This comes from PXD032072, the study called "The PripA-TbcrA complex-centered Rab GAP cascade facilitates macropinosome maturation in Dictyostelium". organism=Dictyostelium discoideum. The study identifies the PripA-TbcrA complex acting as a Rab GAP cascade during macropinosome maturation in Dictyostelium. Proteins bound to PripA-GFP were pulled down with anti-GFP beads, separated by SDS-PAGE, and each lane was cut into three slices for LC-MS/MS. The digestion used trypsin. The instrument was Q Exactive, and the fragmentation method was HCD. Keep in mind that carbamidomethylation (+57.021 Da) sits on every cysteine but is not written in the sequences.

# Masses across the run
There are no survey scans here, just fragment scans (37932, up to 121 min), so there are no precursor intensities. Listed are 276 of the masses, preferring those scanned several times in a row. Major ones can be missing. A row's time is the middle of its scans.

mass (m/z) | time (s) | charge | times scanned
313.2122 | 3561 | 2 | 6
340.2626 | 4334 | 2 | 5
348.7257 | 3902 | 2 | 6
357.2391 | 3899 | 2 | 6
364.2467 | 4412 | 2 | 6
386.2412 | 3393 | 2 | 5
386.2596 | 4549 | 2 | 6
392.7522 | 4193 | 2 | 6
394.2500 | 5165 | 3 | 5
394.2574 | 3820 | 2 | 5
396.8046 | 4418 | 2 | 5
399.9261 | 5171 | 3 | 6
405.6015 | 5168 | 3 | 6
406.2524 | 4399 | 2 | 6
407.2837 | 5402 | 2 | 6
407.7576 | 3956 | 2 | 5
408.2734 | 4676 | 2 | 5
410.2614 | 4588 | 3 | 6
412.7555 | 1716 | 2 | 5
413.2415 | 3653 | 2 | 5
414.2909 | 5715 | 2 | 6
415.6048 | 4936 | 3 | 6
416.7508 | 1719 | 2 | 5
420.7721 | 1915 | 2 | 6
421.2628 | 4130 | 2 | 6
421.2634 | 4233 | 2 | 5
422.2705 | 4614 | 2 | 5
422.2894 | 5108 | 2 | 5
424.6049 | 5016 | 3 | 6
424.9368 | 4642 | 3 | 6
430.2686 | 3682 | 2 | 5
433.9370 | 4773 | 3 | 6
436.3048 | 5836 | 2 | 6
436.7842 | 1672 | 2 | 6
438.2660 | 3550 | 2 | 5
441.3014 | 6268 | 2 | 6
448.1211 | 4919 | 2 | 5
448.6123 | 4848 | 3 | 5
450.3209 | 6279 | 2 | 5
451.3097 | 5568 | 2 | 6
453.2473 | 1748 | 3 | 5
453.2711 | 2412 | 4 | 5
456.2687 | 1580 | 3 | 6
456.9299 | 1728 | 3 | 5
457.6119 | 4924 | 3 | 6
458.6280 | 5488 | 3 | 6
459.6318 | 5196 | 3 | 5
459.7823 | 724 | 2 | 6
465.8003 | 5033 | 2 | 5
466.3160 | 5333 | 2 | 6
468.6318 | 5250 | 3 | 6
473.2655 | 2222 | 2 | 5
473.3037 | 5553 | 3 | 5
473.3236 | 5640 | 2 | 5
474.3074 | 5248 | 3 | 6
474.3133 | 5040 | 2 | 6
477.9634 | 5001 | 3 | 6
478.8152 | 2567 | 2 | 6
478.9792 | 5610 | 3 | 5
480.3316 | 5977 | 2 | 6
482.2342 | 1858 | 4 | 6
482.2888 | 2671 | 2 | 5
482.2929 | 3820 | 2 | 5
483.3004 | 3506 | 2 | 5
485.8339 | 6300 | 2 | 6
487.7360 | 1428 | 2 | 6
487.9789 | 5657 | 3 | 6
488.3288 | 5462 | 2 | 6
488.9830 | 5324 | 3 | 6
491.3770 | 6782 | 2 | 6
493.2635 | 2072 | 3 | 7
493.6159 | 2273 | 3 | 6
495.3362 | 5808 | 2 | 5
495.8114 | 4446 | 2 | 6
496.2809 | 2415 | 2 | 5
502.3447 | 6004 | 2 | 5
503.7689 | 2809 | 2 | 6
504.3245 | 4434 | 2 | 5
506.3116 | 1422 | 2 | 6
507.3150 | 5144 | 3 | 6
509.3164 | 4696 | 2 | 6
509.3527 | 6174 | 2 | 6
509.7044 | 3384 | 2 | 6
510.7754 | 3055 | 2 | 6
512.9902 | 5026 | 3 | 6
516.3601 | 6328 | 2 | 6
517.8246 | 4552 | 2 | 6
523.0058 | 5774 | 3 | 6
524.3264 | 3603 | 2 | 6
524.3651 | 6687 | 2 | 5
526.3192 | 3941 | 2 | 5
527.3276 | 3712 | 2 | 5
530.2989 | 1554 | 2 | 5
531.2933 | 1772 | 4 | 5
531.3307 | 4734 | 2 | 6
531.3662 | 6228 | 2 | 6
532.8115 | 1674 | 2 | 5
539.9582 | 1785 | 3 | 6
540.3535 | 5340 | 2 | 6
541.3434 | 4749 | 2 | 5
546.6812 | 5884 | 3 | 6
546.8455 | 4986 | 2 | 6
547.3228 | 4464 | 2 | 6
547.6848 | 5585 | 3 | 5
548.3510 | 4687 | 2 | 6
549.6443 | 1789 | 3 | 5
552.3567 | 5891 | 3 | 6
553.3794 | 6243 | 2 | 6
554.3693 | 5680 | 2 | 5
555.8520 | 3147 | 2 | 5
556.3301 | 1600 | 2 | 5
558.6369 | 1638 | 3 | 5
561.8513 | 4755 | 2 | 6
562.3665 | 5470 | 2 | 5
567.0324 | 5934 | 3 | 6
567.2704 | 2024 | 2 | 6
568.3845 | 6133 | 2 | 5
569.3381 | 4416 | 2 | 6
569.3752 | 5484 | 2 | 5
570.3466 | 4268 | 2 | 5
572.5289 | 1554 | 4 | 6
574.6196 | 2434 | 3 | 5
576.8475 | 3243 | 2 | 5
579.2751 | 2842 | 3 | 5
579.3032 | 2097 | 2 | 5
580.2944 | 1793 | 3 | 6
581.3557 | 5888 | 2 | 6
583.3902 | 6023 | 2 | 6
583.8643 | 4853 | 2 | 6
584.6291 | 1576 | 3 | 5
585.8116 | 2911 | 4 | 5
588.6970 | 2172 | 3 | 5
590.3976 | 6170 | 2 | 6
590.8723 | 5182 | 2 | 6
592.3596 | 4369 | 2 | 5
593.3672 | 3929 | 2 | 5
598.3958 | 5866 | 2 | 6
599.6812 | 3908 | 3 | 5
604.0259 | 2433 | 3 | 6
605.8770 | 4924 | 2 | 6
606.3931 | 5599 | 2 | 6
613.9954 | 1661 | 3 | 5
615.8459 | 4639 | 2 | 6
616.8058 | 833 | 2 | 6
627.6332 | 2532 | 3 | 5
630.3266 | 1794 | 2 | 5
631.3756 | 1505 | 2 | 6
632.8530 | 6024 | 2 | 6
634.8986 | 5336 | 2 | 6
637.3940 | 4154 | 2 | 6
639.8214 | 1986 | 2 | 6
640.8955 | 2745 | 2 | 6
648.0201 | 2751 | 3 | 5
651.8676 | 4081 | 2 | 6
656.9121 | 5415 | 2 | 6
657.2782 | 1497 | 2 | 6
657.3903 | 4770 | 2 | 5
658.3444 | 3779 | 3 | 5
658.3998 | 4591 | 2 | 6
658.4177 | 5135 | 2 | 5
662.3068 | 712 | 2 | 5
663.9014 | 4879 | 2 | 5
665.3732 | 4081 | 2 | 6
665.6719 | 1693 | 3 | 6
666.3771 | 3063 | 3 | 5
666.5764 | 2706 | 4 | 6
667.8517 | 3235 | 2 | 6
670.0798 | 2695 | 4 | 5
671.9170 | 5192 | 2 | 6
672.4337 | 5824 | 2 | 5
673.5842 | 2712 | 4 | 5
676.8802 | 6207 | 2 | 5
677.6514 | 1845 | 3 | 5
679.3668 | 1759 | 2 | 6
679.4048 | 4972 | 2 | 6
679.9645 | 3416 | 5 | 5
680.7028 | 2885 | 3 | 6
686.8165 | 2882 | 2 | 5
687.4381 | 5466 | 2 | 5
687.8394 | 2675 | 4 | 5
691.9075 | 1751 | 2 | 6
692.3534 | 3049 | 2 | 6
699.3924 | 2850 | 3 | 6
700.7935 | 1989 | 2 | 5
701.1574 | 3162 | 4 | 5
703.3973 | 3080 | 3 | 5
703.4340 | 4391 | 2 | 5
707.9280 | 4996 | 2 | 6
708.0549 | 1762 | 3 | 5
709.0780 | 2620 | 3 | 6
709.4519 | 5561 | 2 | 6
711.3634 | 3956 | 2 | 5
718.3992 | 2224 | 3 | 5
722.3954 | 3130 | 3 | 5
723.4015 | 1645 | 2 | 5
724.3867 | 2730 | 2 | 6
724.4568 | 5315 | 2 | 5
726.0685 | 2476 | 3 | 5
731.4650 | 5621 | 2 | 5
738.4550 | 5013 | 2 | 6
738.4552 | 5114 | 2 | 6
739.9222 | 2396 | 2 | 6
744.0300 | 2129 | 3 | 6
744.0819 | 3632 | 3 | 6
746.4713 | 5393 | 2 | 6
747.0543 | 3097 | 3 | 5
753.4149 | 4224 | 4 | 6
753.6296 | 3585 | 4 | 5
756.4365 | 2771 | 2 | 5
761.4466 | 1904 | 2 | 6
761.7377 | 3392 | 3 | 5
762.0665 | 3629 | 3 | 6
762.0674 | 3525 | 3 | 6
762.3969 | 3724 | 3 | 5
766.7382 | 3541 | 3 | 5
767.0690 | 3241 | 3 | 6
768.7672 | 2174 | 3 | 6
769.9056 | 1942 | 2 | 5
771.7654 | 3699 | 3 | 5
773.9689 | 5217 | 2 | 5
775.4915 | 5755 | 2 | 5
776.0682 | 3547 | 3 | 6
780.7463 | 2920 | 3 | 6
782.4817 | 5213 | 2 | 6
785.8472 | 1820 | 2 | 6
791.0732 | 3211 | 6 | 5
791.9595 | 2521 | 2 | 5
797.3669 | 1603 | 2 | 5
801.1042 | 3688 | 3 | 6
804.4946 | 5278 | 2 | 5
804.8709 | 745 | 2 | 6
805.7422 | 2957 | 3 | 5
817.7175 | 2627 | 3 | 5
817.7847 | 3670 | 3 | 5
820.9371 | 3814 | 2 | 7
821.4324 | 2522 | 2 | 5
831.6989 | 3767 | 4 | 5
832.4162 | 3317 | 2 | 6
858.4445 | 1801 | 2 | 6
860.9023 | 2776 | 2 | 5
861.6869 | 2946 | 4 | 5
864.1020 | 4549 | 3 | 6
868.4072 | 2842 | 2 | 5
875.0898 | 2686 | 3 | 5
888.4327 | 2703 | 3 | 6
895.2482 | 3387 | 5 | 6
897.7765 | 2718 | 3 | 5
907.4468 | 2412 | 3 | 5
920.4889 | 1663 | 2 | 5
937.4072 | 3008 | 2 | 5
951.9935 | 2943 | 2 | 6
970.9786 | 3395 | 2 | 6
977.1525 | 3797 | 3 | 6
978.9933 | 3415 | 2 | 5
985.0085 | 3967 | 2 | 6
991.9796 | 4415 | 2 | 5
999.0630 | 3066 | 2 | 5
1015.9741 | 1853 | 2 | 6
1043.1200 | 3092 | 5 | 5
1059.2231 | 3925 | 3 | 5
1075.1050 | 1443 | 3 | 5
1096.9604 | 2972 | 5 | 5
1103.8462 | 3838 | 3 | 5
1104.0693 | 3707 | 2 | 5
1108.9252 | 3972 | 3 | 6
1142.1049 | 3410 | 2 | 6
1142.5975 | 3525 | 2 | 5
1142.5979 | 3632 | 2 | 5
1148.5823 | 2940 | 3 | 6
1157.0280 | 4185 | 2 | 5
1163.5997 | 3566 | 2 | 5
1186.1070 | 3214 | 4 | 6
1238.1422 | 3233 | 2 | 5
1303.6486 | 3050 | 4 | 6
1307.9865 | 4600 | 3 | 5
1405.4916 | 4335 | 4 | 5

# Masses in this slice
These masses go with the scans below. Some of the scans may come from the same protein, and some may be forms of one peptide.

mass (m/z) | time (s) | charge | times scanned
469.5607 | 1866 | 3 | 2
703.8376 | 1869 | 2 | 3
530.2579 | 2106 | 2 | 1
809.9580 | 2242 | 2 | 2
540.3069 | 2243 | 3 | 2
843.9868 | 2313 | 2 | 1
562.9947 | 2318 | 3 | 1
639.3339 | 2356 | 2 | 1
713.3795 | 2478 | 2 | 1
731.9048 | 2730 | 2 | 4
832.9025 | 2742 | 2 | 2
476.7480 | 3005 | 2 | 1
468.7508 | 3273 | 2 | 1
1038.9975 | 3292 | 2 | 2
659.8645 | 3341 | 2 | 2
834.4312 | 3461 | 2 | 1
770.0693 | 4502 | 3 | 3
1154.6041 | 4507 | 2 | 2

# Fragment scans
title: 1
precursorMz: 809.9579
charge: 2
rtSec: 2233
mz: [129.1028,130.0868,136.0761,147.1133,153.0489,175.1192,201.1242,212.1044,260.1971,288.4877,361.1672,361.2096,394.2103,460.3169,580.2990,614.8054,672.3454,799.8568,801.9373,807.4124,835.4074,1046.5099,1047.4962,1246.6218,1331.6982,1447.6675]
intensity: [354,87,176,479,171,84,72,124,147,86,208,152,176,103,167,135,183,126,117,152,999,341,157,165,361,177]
Candidate: RSQATQYPNISLIK (99%)
Protein: Large ribosomal subunit protein eL33 (rpl35a, Q55BN7)
Labelled peaks: 147.11 y1 +K, 260.20 y2 +I, 460.32 y4 +SL, 672.35 b6, 835.41 b7 +Y, 1046.51 b9 +PN, 580.30 b10++ +I, 1246.62 b11 +S, 129.10 y1-H2O, 130.09 y1-NH3, 614.81 b11-H2O++, 807.41 a7, 201.12 int(IS), 212.10 int(PN), 136.08 imm. Y

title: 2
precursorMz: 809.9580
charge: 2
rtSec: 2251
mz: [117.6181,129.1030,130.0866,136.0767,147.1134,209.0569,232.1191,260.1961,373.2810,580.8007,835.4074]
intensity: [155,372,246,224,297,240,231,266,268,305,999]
The same precursor as scan 1 and at about the same time. The peaks in common include that scan's b7, y1 and y2.
Candidate: RSQATQYPNISLIK (90%)
Protein: Large ribosomal subunit protein eL33 (rpl35a, Q55BN7)
Labelled peaks: 147.11 y1 +K, 260.20 y2 +I, 373.28 y3 +L, 835.41 b7, 129.10 y1-H2O, 130.09 y1-NH3, 136.08 imm. Y

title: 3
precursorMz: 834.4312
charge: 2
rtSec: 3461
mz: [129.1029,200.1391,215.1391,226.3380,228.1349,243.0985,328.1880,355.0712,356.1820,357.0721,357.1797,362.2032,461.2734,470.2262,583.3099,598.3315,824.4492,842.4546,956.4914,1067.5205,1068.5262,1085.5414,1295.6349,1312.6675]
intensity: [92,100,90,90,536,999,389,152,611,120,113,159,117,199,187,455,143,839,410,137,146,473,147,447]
Candidate: (ac)-AEINIENPFHVNTK (99%)
Protein: Uncharacterized protein (DDB_G0290637, Q54FU4)
Labelled peaks: 362.20 y3 +NTK, 461.27 y4 +V, 598.33 y5 +H, 842.45 y7 +PF, 956.49 y8 +N, 1085.54 y9 +E, 1312.67 y11 +NI, 243.10 b2 +(ac)-AE, 356.18 b3 +I, 470.23 b4 +N, 583.31 b5 +I, 129.10 y1-H2O, 824.45 y7-H2O, 1067.52 y9-H2O, 1295.63 y11-NH3, 328.19 a3, 200.14 int(IN-CO), 228.13 int(IN), 357.18 int(EIN), 1068.53 y9-H2O iso1

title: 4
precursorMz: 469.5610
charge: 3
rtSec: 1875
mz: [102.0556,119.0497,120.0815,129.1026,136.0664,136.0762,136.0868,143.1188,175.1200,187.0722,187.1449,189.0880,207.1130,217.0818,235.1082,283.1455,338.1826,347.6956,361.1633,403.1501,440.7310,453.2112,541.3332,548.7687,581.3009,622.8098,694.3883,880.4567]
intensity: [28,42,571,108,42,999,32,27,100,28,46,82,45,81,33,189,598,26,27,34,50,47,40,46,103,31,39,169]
Candidate: YFSEGEIKDYR (99%)
Protein: Thioredoxin domain-containing protein (DDB_G0293378, Q54BW3)
Labelled peaks: 175.12 y1 +R, 338.18 y2 +Y, 453.21 y3 +D, 581.30 y4 +K, 694.39 y5 +I, 347.70 y5++, 880.46 y7 +GE, 440.73 y7++, 548.77 y9++ +SE, 283.15 a2, 187.07 int(EG), 189.09 int(SE-CO), 207.11 int(FS-CO), 217.08 int(SE), 235.11 int(FS), 403.15 int(SEGE), 102.06 imm. E, 120.08 imm. F, 136.08 imm. Y

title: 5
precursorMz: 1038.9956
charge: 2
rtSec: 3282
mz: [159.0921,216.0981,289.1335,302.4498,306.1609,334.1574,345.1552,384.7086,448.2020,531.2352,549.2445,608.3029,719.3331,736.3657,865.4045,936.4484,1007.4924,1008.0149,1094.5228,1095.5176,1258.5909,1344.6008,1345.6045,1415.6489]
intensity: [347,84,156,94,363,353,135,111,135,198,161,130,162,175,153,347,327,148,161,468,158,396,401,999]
Candidate: WFNTIASYSAAEQGQFEK (99%)
Protein: Elongation factor 1-beta (efa1B, Q9GRF8)
Labelled peaks: 608.30 y5, 736.37 y6 +Q, 865.40 y7 +E, 936.45 y8 +A, 1007.49 y9 +A, 1094.52 y10 +S, 1344.60 y12 +SY, 1415.65 y13 +A, 334.16 b2 +WF, 448.20 b3 +N, 549.24 b4 +T, 719.33 y6-NH3, 531.24 b4-H2O, 306.16 a2, 216.10 int(NT), 159.09 imm. W, 1345.60 y12 iso1

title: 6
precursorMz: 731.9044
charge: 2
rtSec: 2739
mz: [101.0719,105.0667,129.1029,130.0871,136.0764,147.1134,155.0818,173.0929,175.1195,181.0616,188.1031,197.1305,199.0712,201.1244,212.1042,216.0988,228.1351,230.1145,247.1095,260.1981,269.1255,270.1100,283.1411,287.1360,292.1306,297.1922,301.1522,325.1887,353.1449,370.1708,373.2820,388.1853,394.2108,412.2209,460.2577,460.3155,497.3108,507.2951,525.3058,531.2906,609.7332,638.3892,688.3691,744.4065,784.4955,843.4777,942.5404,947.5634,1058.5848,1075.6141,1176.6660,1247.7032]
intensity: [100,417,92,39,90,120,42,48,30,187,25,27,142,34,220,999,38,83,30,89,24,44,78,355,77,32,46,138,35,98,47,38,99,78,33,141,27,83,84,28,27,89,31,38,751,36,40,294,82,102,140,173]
Compared with scan 1, this peptide measures about 156.11 Da lighter. Shared peaks include that scan's y1, y2 and y4.
Candidate: SQATQYPNISLIK (99%)
Protein: Large ribosomal subunit protein eL33 (rpl35a, Q55BN7)
Labelled peaks: 147.11 y1 +K, 260.20 y2 +I, 373.28 y3 +L, 460.32 y4 +S, 784.50 y7 +PNI, 947.56 y8 +Y, 1075.61 y9 +Q, 1176.67 y10 +T, 1247.70 y11 +A, 216.10 b2 +SQ, 287.14 b3 +A, 388.19 b4 +T, 129.10 y1-H2O, 130.09 y1-NH3, 1058.58 y9-NH3, 199.07 b2-NH3, 269.13 b3-H2O, 270.11 b3-NH3, 370.17 b4-H2O, 188.10 a2, 155.08 int(AT-H2O), 173.09 int(AT), 201.12 int(IS), 212.10 int(PN), 228.14 int(NI), 230.11 int(TQ), 283.14 int(QAT-H2O), 292.13 int(QY), 301.15 int(QAT), 325.19 int(PNI), 412.22 int(PNIS), 525.31 int(PNISL), 638.39 int(PNISLI), 101.07 imm. Q, 136.08 imm. Y

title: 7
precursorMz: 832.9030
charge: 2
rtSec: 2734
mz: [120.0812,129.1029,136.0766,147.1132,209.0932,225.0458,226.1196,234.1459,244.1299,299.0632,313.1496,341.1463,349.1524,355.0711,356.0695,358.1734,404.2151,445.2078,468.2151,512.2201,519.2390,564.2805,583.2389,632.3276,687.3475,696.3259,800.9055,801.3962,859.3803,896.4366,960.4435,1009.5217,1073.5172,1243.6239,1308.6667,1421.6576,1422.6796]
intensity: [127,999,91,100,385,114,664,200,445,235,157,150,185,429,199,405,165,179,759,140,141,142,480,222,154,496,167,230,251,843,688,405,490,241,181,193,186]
Candidate: DKNSFITYLDSM(ox)SK (99%)
Protein: Thioredoxin domain-containing protein (DDB_G0293378, Q54BW3)
Labelled peaks: 147.11 y1 +K, 234.15 y2 +S, 468.22 y4 +SM(ox), 583.24 y5 +D, 696.33 y6 +L, 859.38 y7 +Y, 960.44 y8 +T, 1073.52 y9 +I, 1421.66 y12 +NSF, 244.13 b2 +DK, 358.17 b3 +N, 445.21 b4 +S, 129.10 y1-H2O, 404.22 y4-CH4SO, 519.24 y5-CH4SO, 632.33 y6-CH4SO, 896.44 y8-CH4SO, 1009.52 y9-CH4SO, 1243.62 y11-CH4SO, 226.12 b2-H2O, 341.15 b3-NH3, 687.35 b6-H2O, 349.15 int(NSF), 120.08 imm. F, 136.08 imm. Y

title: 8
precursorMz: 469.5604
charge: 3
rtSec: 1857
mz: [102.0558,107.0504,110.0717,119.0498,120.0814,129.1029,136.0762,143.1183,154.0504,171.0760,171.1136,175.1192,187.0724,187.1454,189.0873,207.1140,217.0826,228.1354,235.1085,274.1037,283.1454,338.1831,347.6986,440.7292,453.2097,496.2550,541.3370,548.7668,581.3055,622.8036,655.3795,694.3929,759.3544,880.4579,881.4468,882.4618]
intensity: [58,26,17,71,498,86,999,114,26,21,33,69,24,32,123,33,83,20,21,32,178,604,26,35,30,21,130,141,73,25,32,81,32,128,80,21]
Same precursor as scan 4 and at about the same time. The peaks in common include scan 4's y2, y3, y4, y5, y5++, y7, y7++ and y9++.
Candidate: YFSEGEIKDYR (99%)
Protein: Thioredoxin domain-containing protein (DDB_G0293378, Q54BW3)
Labelled peaks: 175.12 y1 +R, 338.18 y2 +Y, 453.21 y3 +D, 581.31 y4 +K, 694.39 y5 +I, 347.70 y5++, 880.46 y7 +GE, 440.73 y7++, 548.77 y9++ +SE, 283.15 a2, 187.07 int(EG), 189.09 int(SE-CO), 207.11 int(FS-CO), 217.08 int(SE), 235.11 int(FS), 274.10 int(SEG), 102.06 imm. E, 120.08 imm. F, 136.08 imm. Y

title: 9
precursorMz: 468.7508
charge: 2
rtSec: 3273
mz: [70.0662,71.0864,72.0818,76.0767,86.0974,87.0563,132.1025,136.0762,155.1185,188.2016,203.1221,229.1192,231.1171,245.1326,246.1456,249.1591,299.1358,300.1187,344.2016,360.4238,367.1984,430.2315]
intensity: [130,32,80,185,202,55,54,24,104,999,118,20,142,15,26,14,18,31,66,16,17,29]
Candidate: VMLYPSNI (99%)
Protein: Large ribosomal subunit protein eL33 (rpl35a, Q55BN7)
Labelled peaks: 132.10 y1 +I, 246.15 y2 +N, 430.23 y4 +PS, 231.12 b2 +VM, 344.20 b3 +L, 229.12 y2-NH3, 203.12 a2, 299.14 int(PSN), 70.07 imm. P, 72.08 imm. V, 86.10 imm. L/I, 87.06 imm. N, 136.08 imm. Y

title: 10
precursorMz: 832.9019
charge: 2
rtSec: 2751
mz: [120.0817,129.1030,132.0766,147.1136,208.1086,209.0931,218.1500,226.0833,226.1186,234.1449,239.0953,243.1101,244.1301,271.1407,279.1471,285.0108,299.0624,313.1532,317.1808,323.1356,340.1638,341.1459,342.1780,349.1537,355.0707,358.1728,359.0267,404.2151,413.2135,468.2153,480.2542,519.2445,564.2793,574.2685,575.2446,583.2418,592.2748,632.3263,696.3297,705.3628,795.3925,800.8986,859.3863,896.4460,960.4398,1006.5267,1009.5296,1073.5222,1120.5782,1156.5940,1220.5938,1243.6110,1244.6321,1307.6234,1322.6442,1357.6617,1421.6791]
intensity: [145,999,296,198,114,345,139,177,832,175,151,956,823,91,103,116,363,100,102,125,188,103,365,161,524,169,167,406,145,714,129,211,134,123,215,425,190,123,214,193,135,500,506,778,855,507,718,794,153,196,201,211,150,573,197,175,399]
Same precursor as scan 7 and at about the same time. Recurring here: that scan's y2, y4, y5, y6, y7, y8, y9 and y12.
Candidate: DKNSFITYLDSM(ox)SK (99%)
Protein: Thioredoxin domain-containing protein (DDB_G0293378, Q54BW3)
Labelled peaks: 147.11 y1 +K, 234.14 y2 +S, 468.22 y4 +SM(ox), 583.24 y5 +D, 696.33 y6 +L, 859.39 y7 +Y, 960.44 y8 +T, 1073.52 y9 +I, 1220.59 y10 +F, 1307.62 y11 +S, 1421.68 y12 +N, 244.13 b2 +DK, 358.17 b3 +N, 592.27 b5 +SF, 705.36 b6 +I, 129.10 y1-H2O, 317.18 y3-CH4SO, 404.22 y4-CH4SO, 519.24 y5-CH4SO, 632.33 y6-CH4SO, 795.39 y7-CH4SO, 896.45 y8-CH4SO, 1009.53 y9-CH4SO, 1156.59 y10-CH4SO, 1357.66 y12-CH4SO, 226.12 b2-H2O, 340.16 b3-H2O, 341.15 b3-NH3, 574.27 b5-H2O, 575.24 b5-NH3, 564.28 a5, 800.90 precursor-CH4SO++, 349.15 int(NSF), 120.08 imm. F
Probably co-isolated: NQVAMNPTNTIFDAK, 2+, precursor 832.42. Ions: 218.15 y2, 243.11 b2, 342.18 b3, 413.21 b4, 1006.53 y9, 1322.64 y12

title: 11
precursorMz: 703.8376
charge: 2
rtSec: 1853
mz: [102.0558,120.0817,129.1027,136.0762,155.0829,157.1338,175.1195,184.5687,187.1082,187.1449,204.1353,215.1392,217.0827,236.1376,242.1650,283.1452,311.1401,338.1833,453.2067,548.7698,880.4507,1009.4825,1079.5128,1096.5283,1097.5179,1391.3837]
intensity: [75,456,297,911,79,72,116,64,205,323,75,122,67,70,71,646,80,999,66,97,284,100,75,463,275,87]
Same neutral mass as scan 4, in a different charge state and at about the same time. The peaks in common include scan 4's y1, y2, y3, y7 and y9++.
Candidate: YFSEGEIKDYR (99%)
Protein: Thioredoxin domain-containing protein (DDB_G0293378, Q54BW3)
Labelled peaks: 175.12 y1 +R, 338.18 y2 +Y, 453.21 y3 +D, 880.45 y7, 1096.53 y9 +SE, 548.77 y9++, 311.14 b2 +YF, 1079.51 y9-NH3, 283.15 a2, 217.08 int(SE), 102.06 imm. E, 120.08 imm. F, 136.08 imm. Y

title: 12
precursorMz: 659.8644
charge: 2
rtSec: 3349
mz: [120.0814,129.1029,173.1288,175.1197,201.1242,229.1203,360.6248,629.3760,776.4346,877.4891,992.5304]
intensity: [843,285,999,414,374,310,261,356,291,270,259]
Candidate: IDVNTFVNQIR (99%)
Protein: Uncharacterized protein (DDB_G0290637, Q54FU4)
Labelled peaks: 175.12 y1 +R, 629.38 y5, 776.43 y6 +F, 877.49 y7 +T, 229.12 b2 +ID, 201.12 a2, 120.08 imm. F

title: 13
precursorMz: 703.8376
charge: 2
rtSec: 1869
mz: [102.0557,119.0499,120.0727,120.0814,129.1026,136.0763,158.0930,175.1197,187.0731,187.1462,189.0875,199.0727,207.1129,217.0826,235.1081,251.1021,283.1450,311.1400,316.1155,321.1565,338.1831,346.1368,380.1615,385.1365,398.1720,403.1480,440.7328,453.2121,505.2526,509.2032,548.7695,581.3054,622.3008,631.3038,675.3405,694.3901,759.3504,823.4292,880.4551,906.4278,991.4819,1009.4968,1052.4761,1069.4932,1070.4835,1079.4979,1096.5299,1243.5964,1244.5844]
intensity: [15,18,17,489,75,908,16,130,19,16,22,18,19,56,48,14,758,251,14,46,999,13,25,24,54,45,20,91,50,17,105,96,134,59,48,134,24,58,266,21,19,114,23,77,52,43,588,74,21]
Same precursor as scan 11 and at about the same time. The peaks in common include scan 11's b2, y1, y2, y3, y7, y9 and y9++.
Candidate: YFSEGEIKDYR (99%)
Protein: Thioredoxin domain-containing protein (DDB_G0293378, Q54BW3)
Labelled peaks: 175.12 y1 +R, 338.18 y2 +Y, 453.21 y3 +D, 581.31 y4 +K, 694.39 y5 +I, 823.43 y6 +E, 880.46 y7 +G, 440.73 y7++, 1009.50 y8 +E, 505.25 y8++, 1096.53 y9 +S, 548.77 y9++, 1243.60 y10 +F, 622.30 y10++, 311.14 b2 +YF, 398.17 b3 +S, 1069.49 b9, 158.09 y1-NH3, 321.16 y2-NH3, 991.48 y8-H2O, 1079.50 y9-NH3, 380.16 b3-H2O, 509.20 b4-H2O, 283.15 a2, 187.07 int(EG), 189.09 int(SE-CO), 199.07 int(SE-H2O), 207.11 int(FS-CO), 217.08 int(SE), 235.11 int(FS), 316.12 int(EGE), 403.15 int(SEGE), 102.06 imm. E, 120.08 imm. F, 136.08 imm. Y

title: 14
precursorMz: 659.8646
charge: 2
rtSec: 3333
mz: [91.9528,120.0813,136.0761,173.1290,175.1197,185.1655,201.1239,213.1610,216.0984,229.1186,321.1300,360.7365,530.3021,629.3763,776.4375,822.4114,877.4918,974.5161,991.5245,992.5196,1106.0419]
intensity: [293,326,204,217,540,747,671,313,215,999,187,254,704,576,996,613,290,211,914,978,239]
Same precursor as scan 12 and at about the same time. Recurring here: that scan's b2, y1, y5, y6 and y7.
Candidate: IDVNTFVNQIR (99%)
Protein: Uncharacterized protein (DDB_G0290637, Q54FU4)
Labelled peaks: 175.12 y1 +R, 530.30 y4 +NQI, 629.38 y5 +V, 776.44 y6 +F, 877.49 y7 +T, 991.52 y8 +N, 229.12 b2 +ID, 974.52 y8-NH3, 201.12 a2, 216.10 int(NT), 120.08 imm. F, 992.52 y8 iso1

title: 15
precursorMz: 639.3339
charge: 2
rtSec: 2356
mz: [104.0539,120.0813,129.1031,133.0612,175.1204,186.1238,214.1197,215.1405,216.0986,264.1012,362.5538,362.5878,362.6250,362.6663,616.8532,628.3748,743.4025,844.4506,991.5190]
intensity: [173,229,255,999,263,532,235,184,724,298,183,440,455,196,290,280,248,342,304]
Candidate: NTAFTDSPVLGR (99%)
Protein: Vacuolin-B (vacB, Q54WZ2)
Labelled peaks: 175.12 y1 +R, 628.37 y6, 743.40 y7 +D, 844.45 y8 +T, 991.52 y9 +F, 216.10 b2 +NT, 120.08 imm. F

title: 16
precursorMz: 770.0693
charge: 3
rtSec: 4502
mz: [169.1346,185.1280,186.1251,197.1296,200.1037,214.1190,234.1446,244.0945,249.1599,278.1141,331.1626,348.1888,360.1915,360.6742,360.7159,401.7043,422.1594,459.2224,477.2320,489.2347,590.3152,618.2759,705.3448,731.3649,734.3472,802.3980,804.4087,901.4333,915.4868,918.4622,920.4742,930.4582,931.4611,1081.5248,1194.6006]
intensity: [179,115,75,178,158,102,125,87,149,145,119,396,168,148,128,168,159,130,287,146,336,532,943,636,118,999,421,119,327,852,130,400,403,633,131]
Candidate: LAPVYEELAQLYNVDIENSK (99%)
Protein: Thioredoxin domain-containing protein (DDB_G0293378, Q54BW3)
Labelled peaks: 234.14 y2 +SK, 348.19 y3 +N, 477.23 y4 +E, 590.32 y5 +I, 705.34 y6 +D, 804.41 y7 +V, 918.46 y8 +N, 1081.52 y9 +Y, 1194.60 y10 +L, 185.13 b2 +LA, 802.40 b7, 915.49 b8 +L, 331.16 y3-NH3, 459.22 y4-H2O, 901.43 y8-NH3, 169.13 int(PV-CO), 186.13 int(NV-CO), 197.13 int(PV), 200.10 int(AQ), 214.12 int(NV), 244.09 int(EN), 278.11 int(YN), 360.19 int(PVY), 422.16 int(YEE), 489.23 int(PVYE), 618.28 int(PVYEE), 731.36 int(PVYEEL)

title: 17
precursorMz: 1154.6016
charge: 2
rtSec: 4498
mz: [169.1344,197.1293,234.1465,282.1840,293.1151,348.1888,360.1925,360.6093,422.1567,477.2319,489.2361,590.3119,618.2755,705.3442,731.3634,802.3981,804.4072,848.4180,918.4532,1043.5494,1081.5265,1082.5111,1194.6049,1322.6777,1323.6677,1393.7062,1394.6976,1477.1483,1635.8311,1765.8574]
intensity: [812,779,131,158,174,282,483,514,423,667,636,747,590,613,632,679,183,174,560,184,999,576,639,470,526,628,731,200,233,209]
Same neutral mass as scan 16, at another charge and at about the same time. Shared peaks include scan 16's y3, y4, y5, y6, y7, y8, y9 and y10.
Candidate: LAPVYEELAQLYNVDIENSK (99%)
Protein: Thioredoxin domain-containing protein (DDB_G0293378, Q54BW3)
Labelled peaks: 234.15 y2 +SK, 348.19 y3 +N, 477.23 y4 +E, 590.31 y5 +I, 705.34 y6 +D, 804.41 y7 +V, 918.45 y8 +N, 1081.53 y9 +Y, 1194.60 y10 +L, 1322.68 y11 +Q, 1393.71 y12 +A, 1635.83 y14 +EL, 282.18 b3 +LAP, 802.40 b7, 169.13 int(PV-CO), 197.13 int(PV), 293.12 int(YE), 360.19 int(PVY), 422.16 int(YEE), 489.24 int(PVYE), 618.28 int(PVYEE), 731.36 int(PVYEEL), 1394.70 y12 iso1

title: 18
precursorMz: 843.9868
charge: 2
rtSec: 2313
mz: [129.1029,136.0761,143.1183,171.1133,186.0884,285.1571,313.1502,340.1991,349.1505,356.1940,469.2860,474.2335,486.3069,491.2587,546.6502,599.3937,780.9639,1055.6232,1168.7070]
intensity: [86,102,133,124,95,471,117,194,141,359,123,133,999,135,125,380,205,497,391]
Candidate: AVNAYLNSGVVLPNKK (90%)
Protein: Peptidase S53 domain-containing protein (DDB_G0290333, Q54G77)
Labelled peaks: 486.31 y4, 599.39 y5 +L, 1055.62 y10, 1168.71 y11 +L, 171.11 b2 +AV, 285.16 b3 +N, 356.19 b4 +A, 129.10 y1-H2O, 143.12 a2, 186.09 int(NA), 340.20 int(PNK), 349.15 int(NAY), 136.08 imm. Y

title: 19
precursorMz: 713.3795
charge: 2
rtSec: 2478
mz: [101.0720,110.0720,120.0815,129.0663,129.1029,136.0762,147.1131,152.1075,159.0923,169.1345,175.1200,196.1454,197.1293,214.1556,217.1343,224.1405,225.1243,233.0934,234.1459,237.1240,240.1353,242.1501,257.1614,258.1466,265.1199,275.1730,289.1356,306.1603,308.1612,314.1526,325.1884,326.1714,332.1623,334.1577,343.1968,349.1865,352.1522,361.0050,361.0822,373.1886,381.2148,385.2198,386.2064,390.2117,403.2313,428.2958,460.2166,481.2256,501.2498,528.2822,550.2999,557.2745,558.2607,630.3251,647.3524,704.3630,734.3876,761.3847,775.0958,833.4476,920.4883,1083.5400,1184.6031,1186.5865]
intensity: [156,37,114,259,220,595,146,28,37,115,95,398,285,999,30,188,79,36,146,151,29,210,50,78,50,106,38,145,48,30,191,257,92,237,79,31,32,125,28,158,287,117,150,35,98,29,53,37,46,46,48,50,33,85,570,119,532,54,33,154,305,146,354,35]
Candidate: QITYSVSPFQQK (99%)
Protein: Probable cytochrome b-c1 complex subunit 8 (DDB_G0280569, Q54V76)
Labelled peaks: 147.11 y1 +K, 275.17 y2 +Q, 403.23 y3 +Q, 550.30 y4 +F, 647.35 y5 +P, 734.39 y6 +S, 833.45 y7 +V, 920.49 y8 +S, 1083.54 y9 +Y, 1184.60 y10 +T, 242.15 b2 +QI, 343.20 b3 +T, 129.10 y1-H2O, 257.16 y2-H2O, 258.15 y2-NH3, 385.22 y3-H2O, 386.21 y3-NH3, 630.33 y5-NH3, 224.14 b2-H2O, 225.12 b2-NH3, 325.19 b3-H2O, 326.17 b3-NH3, 761.38 b7-H2O, 101.07 a1, 214.16 a2, 704.36 precursor-H2O++, 237.12 int(TY-CO), 265.12 int(TY), 314.15 int(SPF-H2O), 332.16 int(SPF), 352.15 int(TYS), 373.19 int(PFQ), 460.22 int(SPFQ), 501.25 int(PFQQ), 120.08 imm. F, 136.08 imm. Y

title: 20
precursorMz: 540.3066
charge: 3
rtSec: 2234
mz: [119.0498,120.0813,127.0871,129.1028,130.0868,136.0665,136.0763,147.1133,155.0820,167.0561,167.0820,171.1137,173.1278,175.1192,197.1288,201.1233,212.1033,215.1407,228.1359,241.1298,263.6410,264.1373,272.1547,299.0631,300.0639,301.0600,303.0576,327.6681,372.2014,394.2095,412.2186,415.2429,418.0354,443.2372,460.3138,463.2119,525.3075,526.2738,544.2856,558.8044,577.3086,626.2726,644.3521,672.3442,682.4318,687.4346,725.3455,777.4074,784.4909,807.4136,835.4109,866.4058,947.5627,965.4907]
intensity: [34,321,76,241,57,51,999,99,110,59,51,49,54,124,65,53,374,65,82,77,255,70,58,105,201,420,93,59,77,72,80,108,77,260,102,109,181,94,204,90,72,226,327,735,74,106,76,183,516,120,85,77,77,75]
The same neutral mass as scan 1, in a different charge state and at about the same time. Recurring here: that scan's b6, b7, y1 and y4.
Candidate: RSQATQYPNISLIK (99%)
Protein: Large ribosomal subunit protein eL33 (rpl35a, Q55BN7)
Labelled peaks: 147.11 y1 +K, 460.31 y4 +SLI, 687.43 y6 +NI, 784.49 y7 +P, 947.56 y8 +Y, 372.20 b3 +RSQ, 443.24 b4 +A, 544.29 b5 +T, 672.34 b6 +Q, 835.41 b7 +Y, 129.10 y1-H2O, 130.09 y1-NH3, 526.27 b5-H2O, 263.64 b5-H2O++, 264.14 b5-NH3++, 327.67 b6-H2O++, 415.24 a4, 644.35 a6, 807.41 a7, 173.13 int(IS-CO), 201.12 int(IS), 212.10 int(PN), 228.14 int(NI), 412.22 int(PNIS), 525.31 int(PNISL), 136.08 imm. Y

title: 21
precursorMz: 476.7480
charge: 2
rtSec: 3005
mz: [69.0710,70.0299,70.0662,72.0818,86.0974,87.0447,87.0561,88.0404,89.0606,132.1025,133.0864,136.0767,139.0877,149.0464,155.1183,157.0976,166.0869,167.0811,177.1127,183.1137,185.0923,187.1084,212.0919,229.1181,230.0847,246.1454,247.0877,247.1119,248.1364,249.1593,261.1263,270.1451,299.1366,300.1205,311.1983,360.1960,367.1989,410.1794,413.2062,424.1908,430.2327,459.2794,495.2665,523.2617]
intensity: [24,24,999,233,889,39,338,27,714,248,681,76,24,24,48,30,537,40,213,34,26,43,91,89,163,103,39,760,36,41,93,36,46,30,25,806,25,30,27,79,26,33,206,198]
Against scan 9, this peptide measures about 15.99 Da heavier. Shared peaks include that scan's y1, y2 and y4. Moved by the same mass: that scan's b2 to 247.11, b3 to 360.20.
Candidate: VM(ox)LYPSNI (99%)
Protein: Large ribosomal subunit protein eL33 (rpl35a, Q55BN7)
Labelled peaks: 132.10 y1 +I, 246.15 y2 +N, 430.23 y4 +PS, 247.11 b2 +VM(ox), 360.20 b3 +L, 523.26 b4 +Y, 229.12 y2-NH3, 413.21 y4-NH3, 183.11 b2-CH4SO, 495.27 a4, 157.10 int(PS-CO), 167.08 int(PS-H2O), 185.09 int(PS), 261.13 int(M(ox)L), 299.14 int(PSN), 424.19 int(M(ox)LY), 70.07 imm. P, 72.08 imm. V, 86.10 imm. L/I, 87.06 imm. N, 136.08 imm. Y

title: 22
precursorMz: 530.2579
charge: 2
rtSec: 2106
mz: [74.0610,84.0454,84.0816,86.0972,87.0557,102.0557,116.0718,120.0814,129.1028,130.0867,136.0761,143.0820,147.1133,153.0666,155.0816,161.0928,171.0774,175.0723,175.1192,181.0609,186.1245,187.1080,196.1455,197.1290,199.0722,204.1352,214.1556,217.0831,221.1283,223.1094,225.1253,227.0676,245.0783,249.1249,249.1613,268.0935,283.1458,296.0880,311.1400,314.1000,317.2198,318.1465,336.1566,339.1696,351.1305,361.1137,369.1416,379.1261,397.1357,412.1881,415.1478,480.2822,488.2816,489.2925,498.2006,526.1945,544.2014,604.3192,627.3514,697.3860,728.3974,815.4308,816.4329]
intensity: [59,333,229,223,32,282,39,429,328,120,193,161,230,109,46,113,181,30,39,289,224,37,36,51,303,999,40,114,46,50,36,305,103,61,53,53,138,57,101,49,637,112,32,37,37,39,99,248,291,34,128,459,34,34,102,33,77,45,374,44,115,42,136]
Candidate: EDSTFYLGK (99%)
Protein: Large ribosomal subunit protein eL33 (rpl35a, Q55BN7)
Labelled peaks: 147.11 y1 +K, 204.14 y2 +G, 317.22 y3 +L, 480.28 y4 +Y, 627.35 y5 +F, 728.40 y6 +T, 815.43 y7 +S, 245.08 b2 +ED, 129.10 y1-H2O, 130.09 y1-NH3, 186.12 y2-H2O, 187.11 y2-NH3, 227.07 b2-H2O, 314.10 b3-H2O, 415.15 b4-H2O, 102.06 a1, 217.08 a2, 221.13 int(TF-CO), 249.12 int(TF), 283.15 int(FY-CO), 311.14 int(FY), 318.15 int(STF-H2O), 336.16 int(STF), 412.19 int(TFY), 74.06 imm. T, 84.05 imm. E-H2O, 84.08 imm. K-NH3, 86.10 imm. L/I, 120.08 imm. F, 136.08 imm. Y

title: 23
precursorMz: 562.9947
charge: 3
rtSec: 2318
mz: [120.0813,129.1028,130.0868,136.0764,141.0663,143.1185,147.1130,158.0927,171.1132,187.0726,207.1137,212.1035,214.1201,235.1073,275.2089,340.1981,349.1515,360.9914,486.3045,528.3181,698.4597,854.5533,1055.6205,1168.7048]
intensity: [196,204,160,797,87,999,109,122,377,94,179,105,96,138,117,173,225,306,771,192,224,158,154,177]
The same neutral mass as scan 18, in a different charge state and at about the same time. Recurring here: that scan's b2, y4, y10 and y11.
Candidate: AVNAYLNSGVVLPNKK (99%)
Protein: Peptidase S53 domain-containing protein (DDB_G0290333, Q54G77)
Labelled peaks: 147.11 y1 +K, 275.21 y2 +K, 486.30 y4 +PN, 698.46 y6 +VL, 854.55 y8 +GV, 1055.62 y10 +NS, 528.32 y10++, 1168.70 y11 +L, 171.11 b2 +AV, 129.10 y1-H2O, 130.09 y1-NH3, 143.12 a2, 207.11 int(AY-CO), 212.10 int(PN), 214.12 int(VN), 235.11 int(AY), 340.20 int(PNK), 349.15 int(NAY), 136.08 imm. Y

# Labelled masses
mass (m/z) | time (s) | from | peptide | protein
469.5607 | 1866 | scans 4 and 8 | YFSEGEIKDYR | Thioredoxin domain-containing protein (Q54BW3)
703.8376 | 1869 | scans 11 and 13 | YFSEGEIKDYR | Thioredoxin domain-containing protein (Q54BW3)
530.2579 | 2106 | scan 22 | EDSTFYLGK | rpl35a
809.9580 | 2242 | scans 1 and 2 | RSQATQYPNISLIK | rpl35a
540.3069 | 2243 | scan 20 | RSQATQYPNISLIK | rpl35a
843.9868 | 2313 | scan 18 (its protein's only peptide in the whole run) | AVNAYLNSGVVLPNKK | Peptidase S53 domain-containing protein (Q54G77) (rests on one peptide)
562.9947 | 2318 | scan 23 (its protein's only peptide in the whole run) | AVNAYLNSGVVLPNKK | Peptidase S53 domain-containing protein (Q54G77) (rests on one peptide)
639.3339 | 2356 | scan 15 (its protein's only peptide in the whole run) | NTAFTDSPVLGR | vacB (rests on one peptide)
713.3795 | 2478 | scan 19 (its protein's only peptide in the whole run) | QITYSVSPFQQK | DDB_G0280569 (rests on one peptide)
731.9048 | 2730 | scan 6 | SQATQYPNISLIK | rpl35a
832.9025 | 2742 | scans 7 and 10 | DKNSFITYLDSM(ox)SK | Thioredoxin domain-containing protein (Q54BW3)
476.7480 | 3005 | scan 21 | VM(ox)LYPSNI | rpl35a
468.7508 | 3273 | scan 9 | VMLYPSNI | rpl35a
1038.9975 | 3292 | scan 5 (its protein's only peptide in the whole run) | WFNTIASYSAAEQGQFEK | efa1B (rests on one peptide)
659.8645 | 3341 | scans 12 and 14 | IDVNTFVNQIR | Uncharacterized protein (Q54FU4)
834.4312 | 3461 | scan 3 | (ac)-AEINIENPFHVNTK | Uncharacterized protein (Q54FU4)
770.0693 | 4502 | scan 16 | LAPVYEELAQLYNVDIENSK | Thioredoxin domain-containing protein (Q54BW3)
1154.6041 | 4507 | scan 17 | LAPVYEELAQLYNVDIENSK | Thioredoxin domain-containing protein (Q54BW3)

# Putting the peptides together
- Scans 1, 2, 6, 9, 20, 21 and 22: 4 peptides of Large ribosomal subunit protein eL33 (rpl35a, Q55BN7). These scans cover residues 15-28, 36-44 and 98-105 of its 105 residues.
- Scans 3, 12 and 14: 2 peptides of Uncharacterized protein (DDB_G0290637, Q54FU4). These scans cover residues 2-26 of its 121 residues.
- Scans 4, 7, 8, 10, 11, 13, 16 and 17: 3 peptides of Thioredoxin domain-containing protein (DDB_G0293378, Q54BW3). These scans cover residues 57-76, 104-114 and 118-131 of its 417 residues.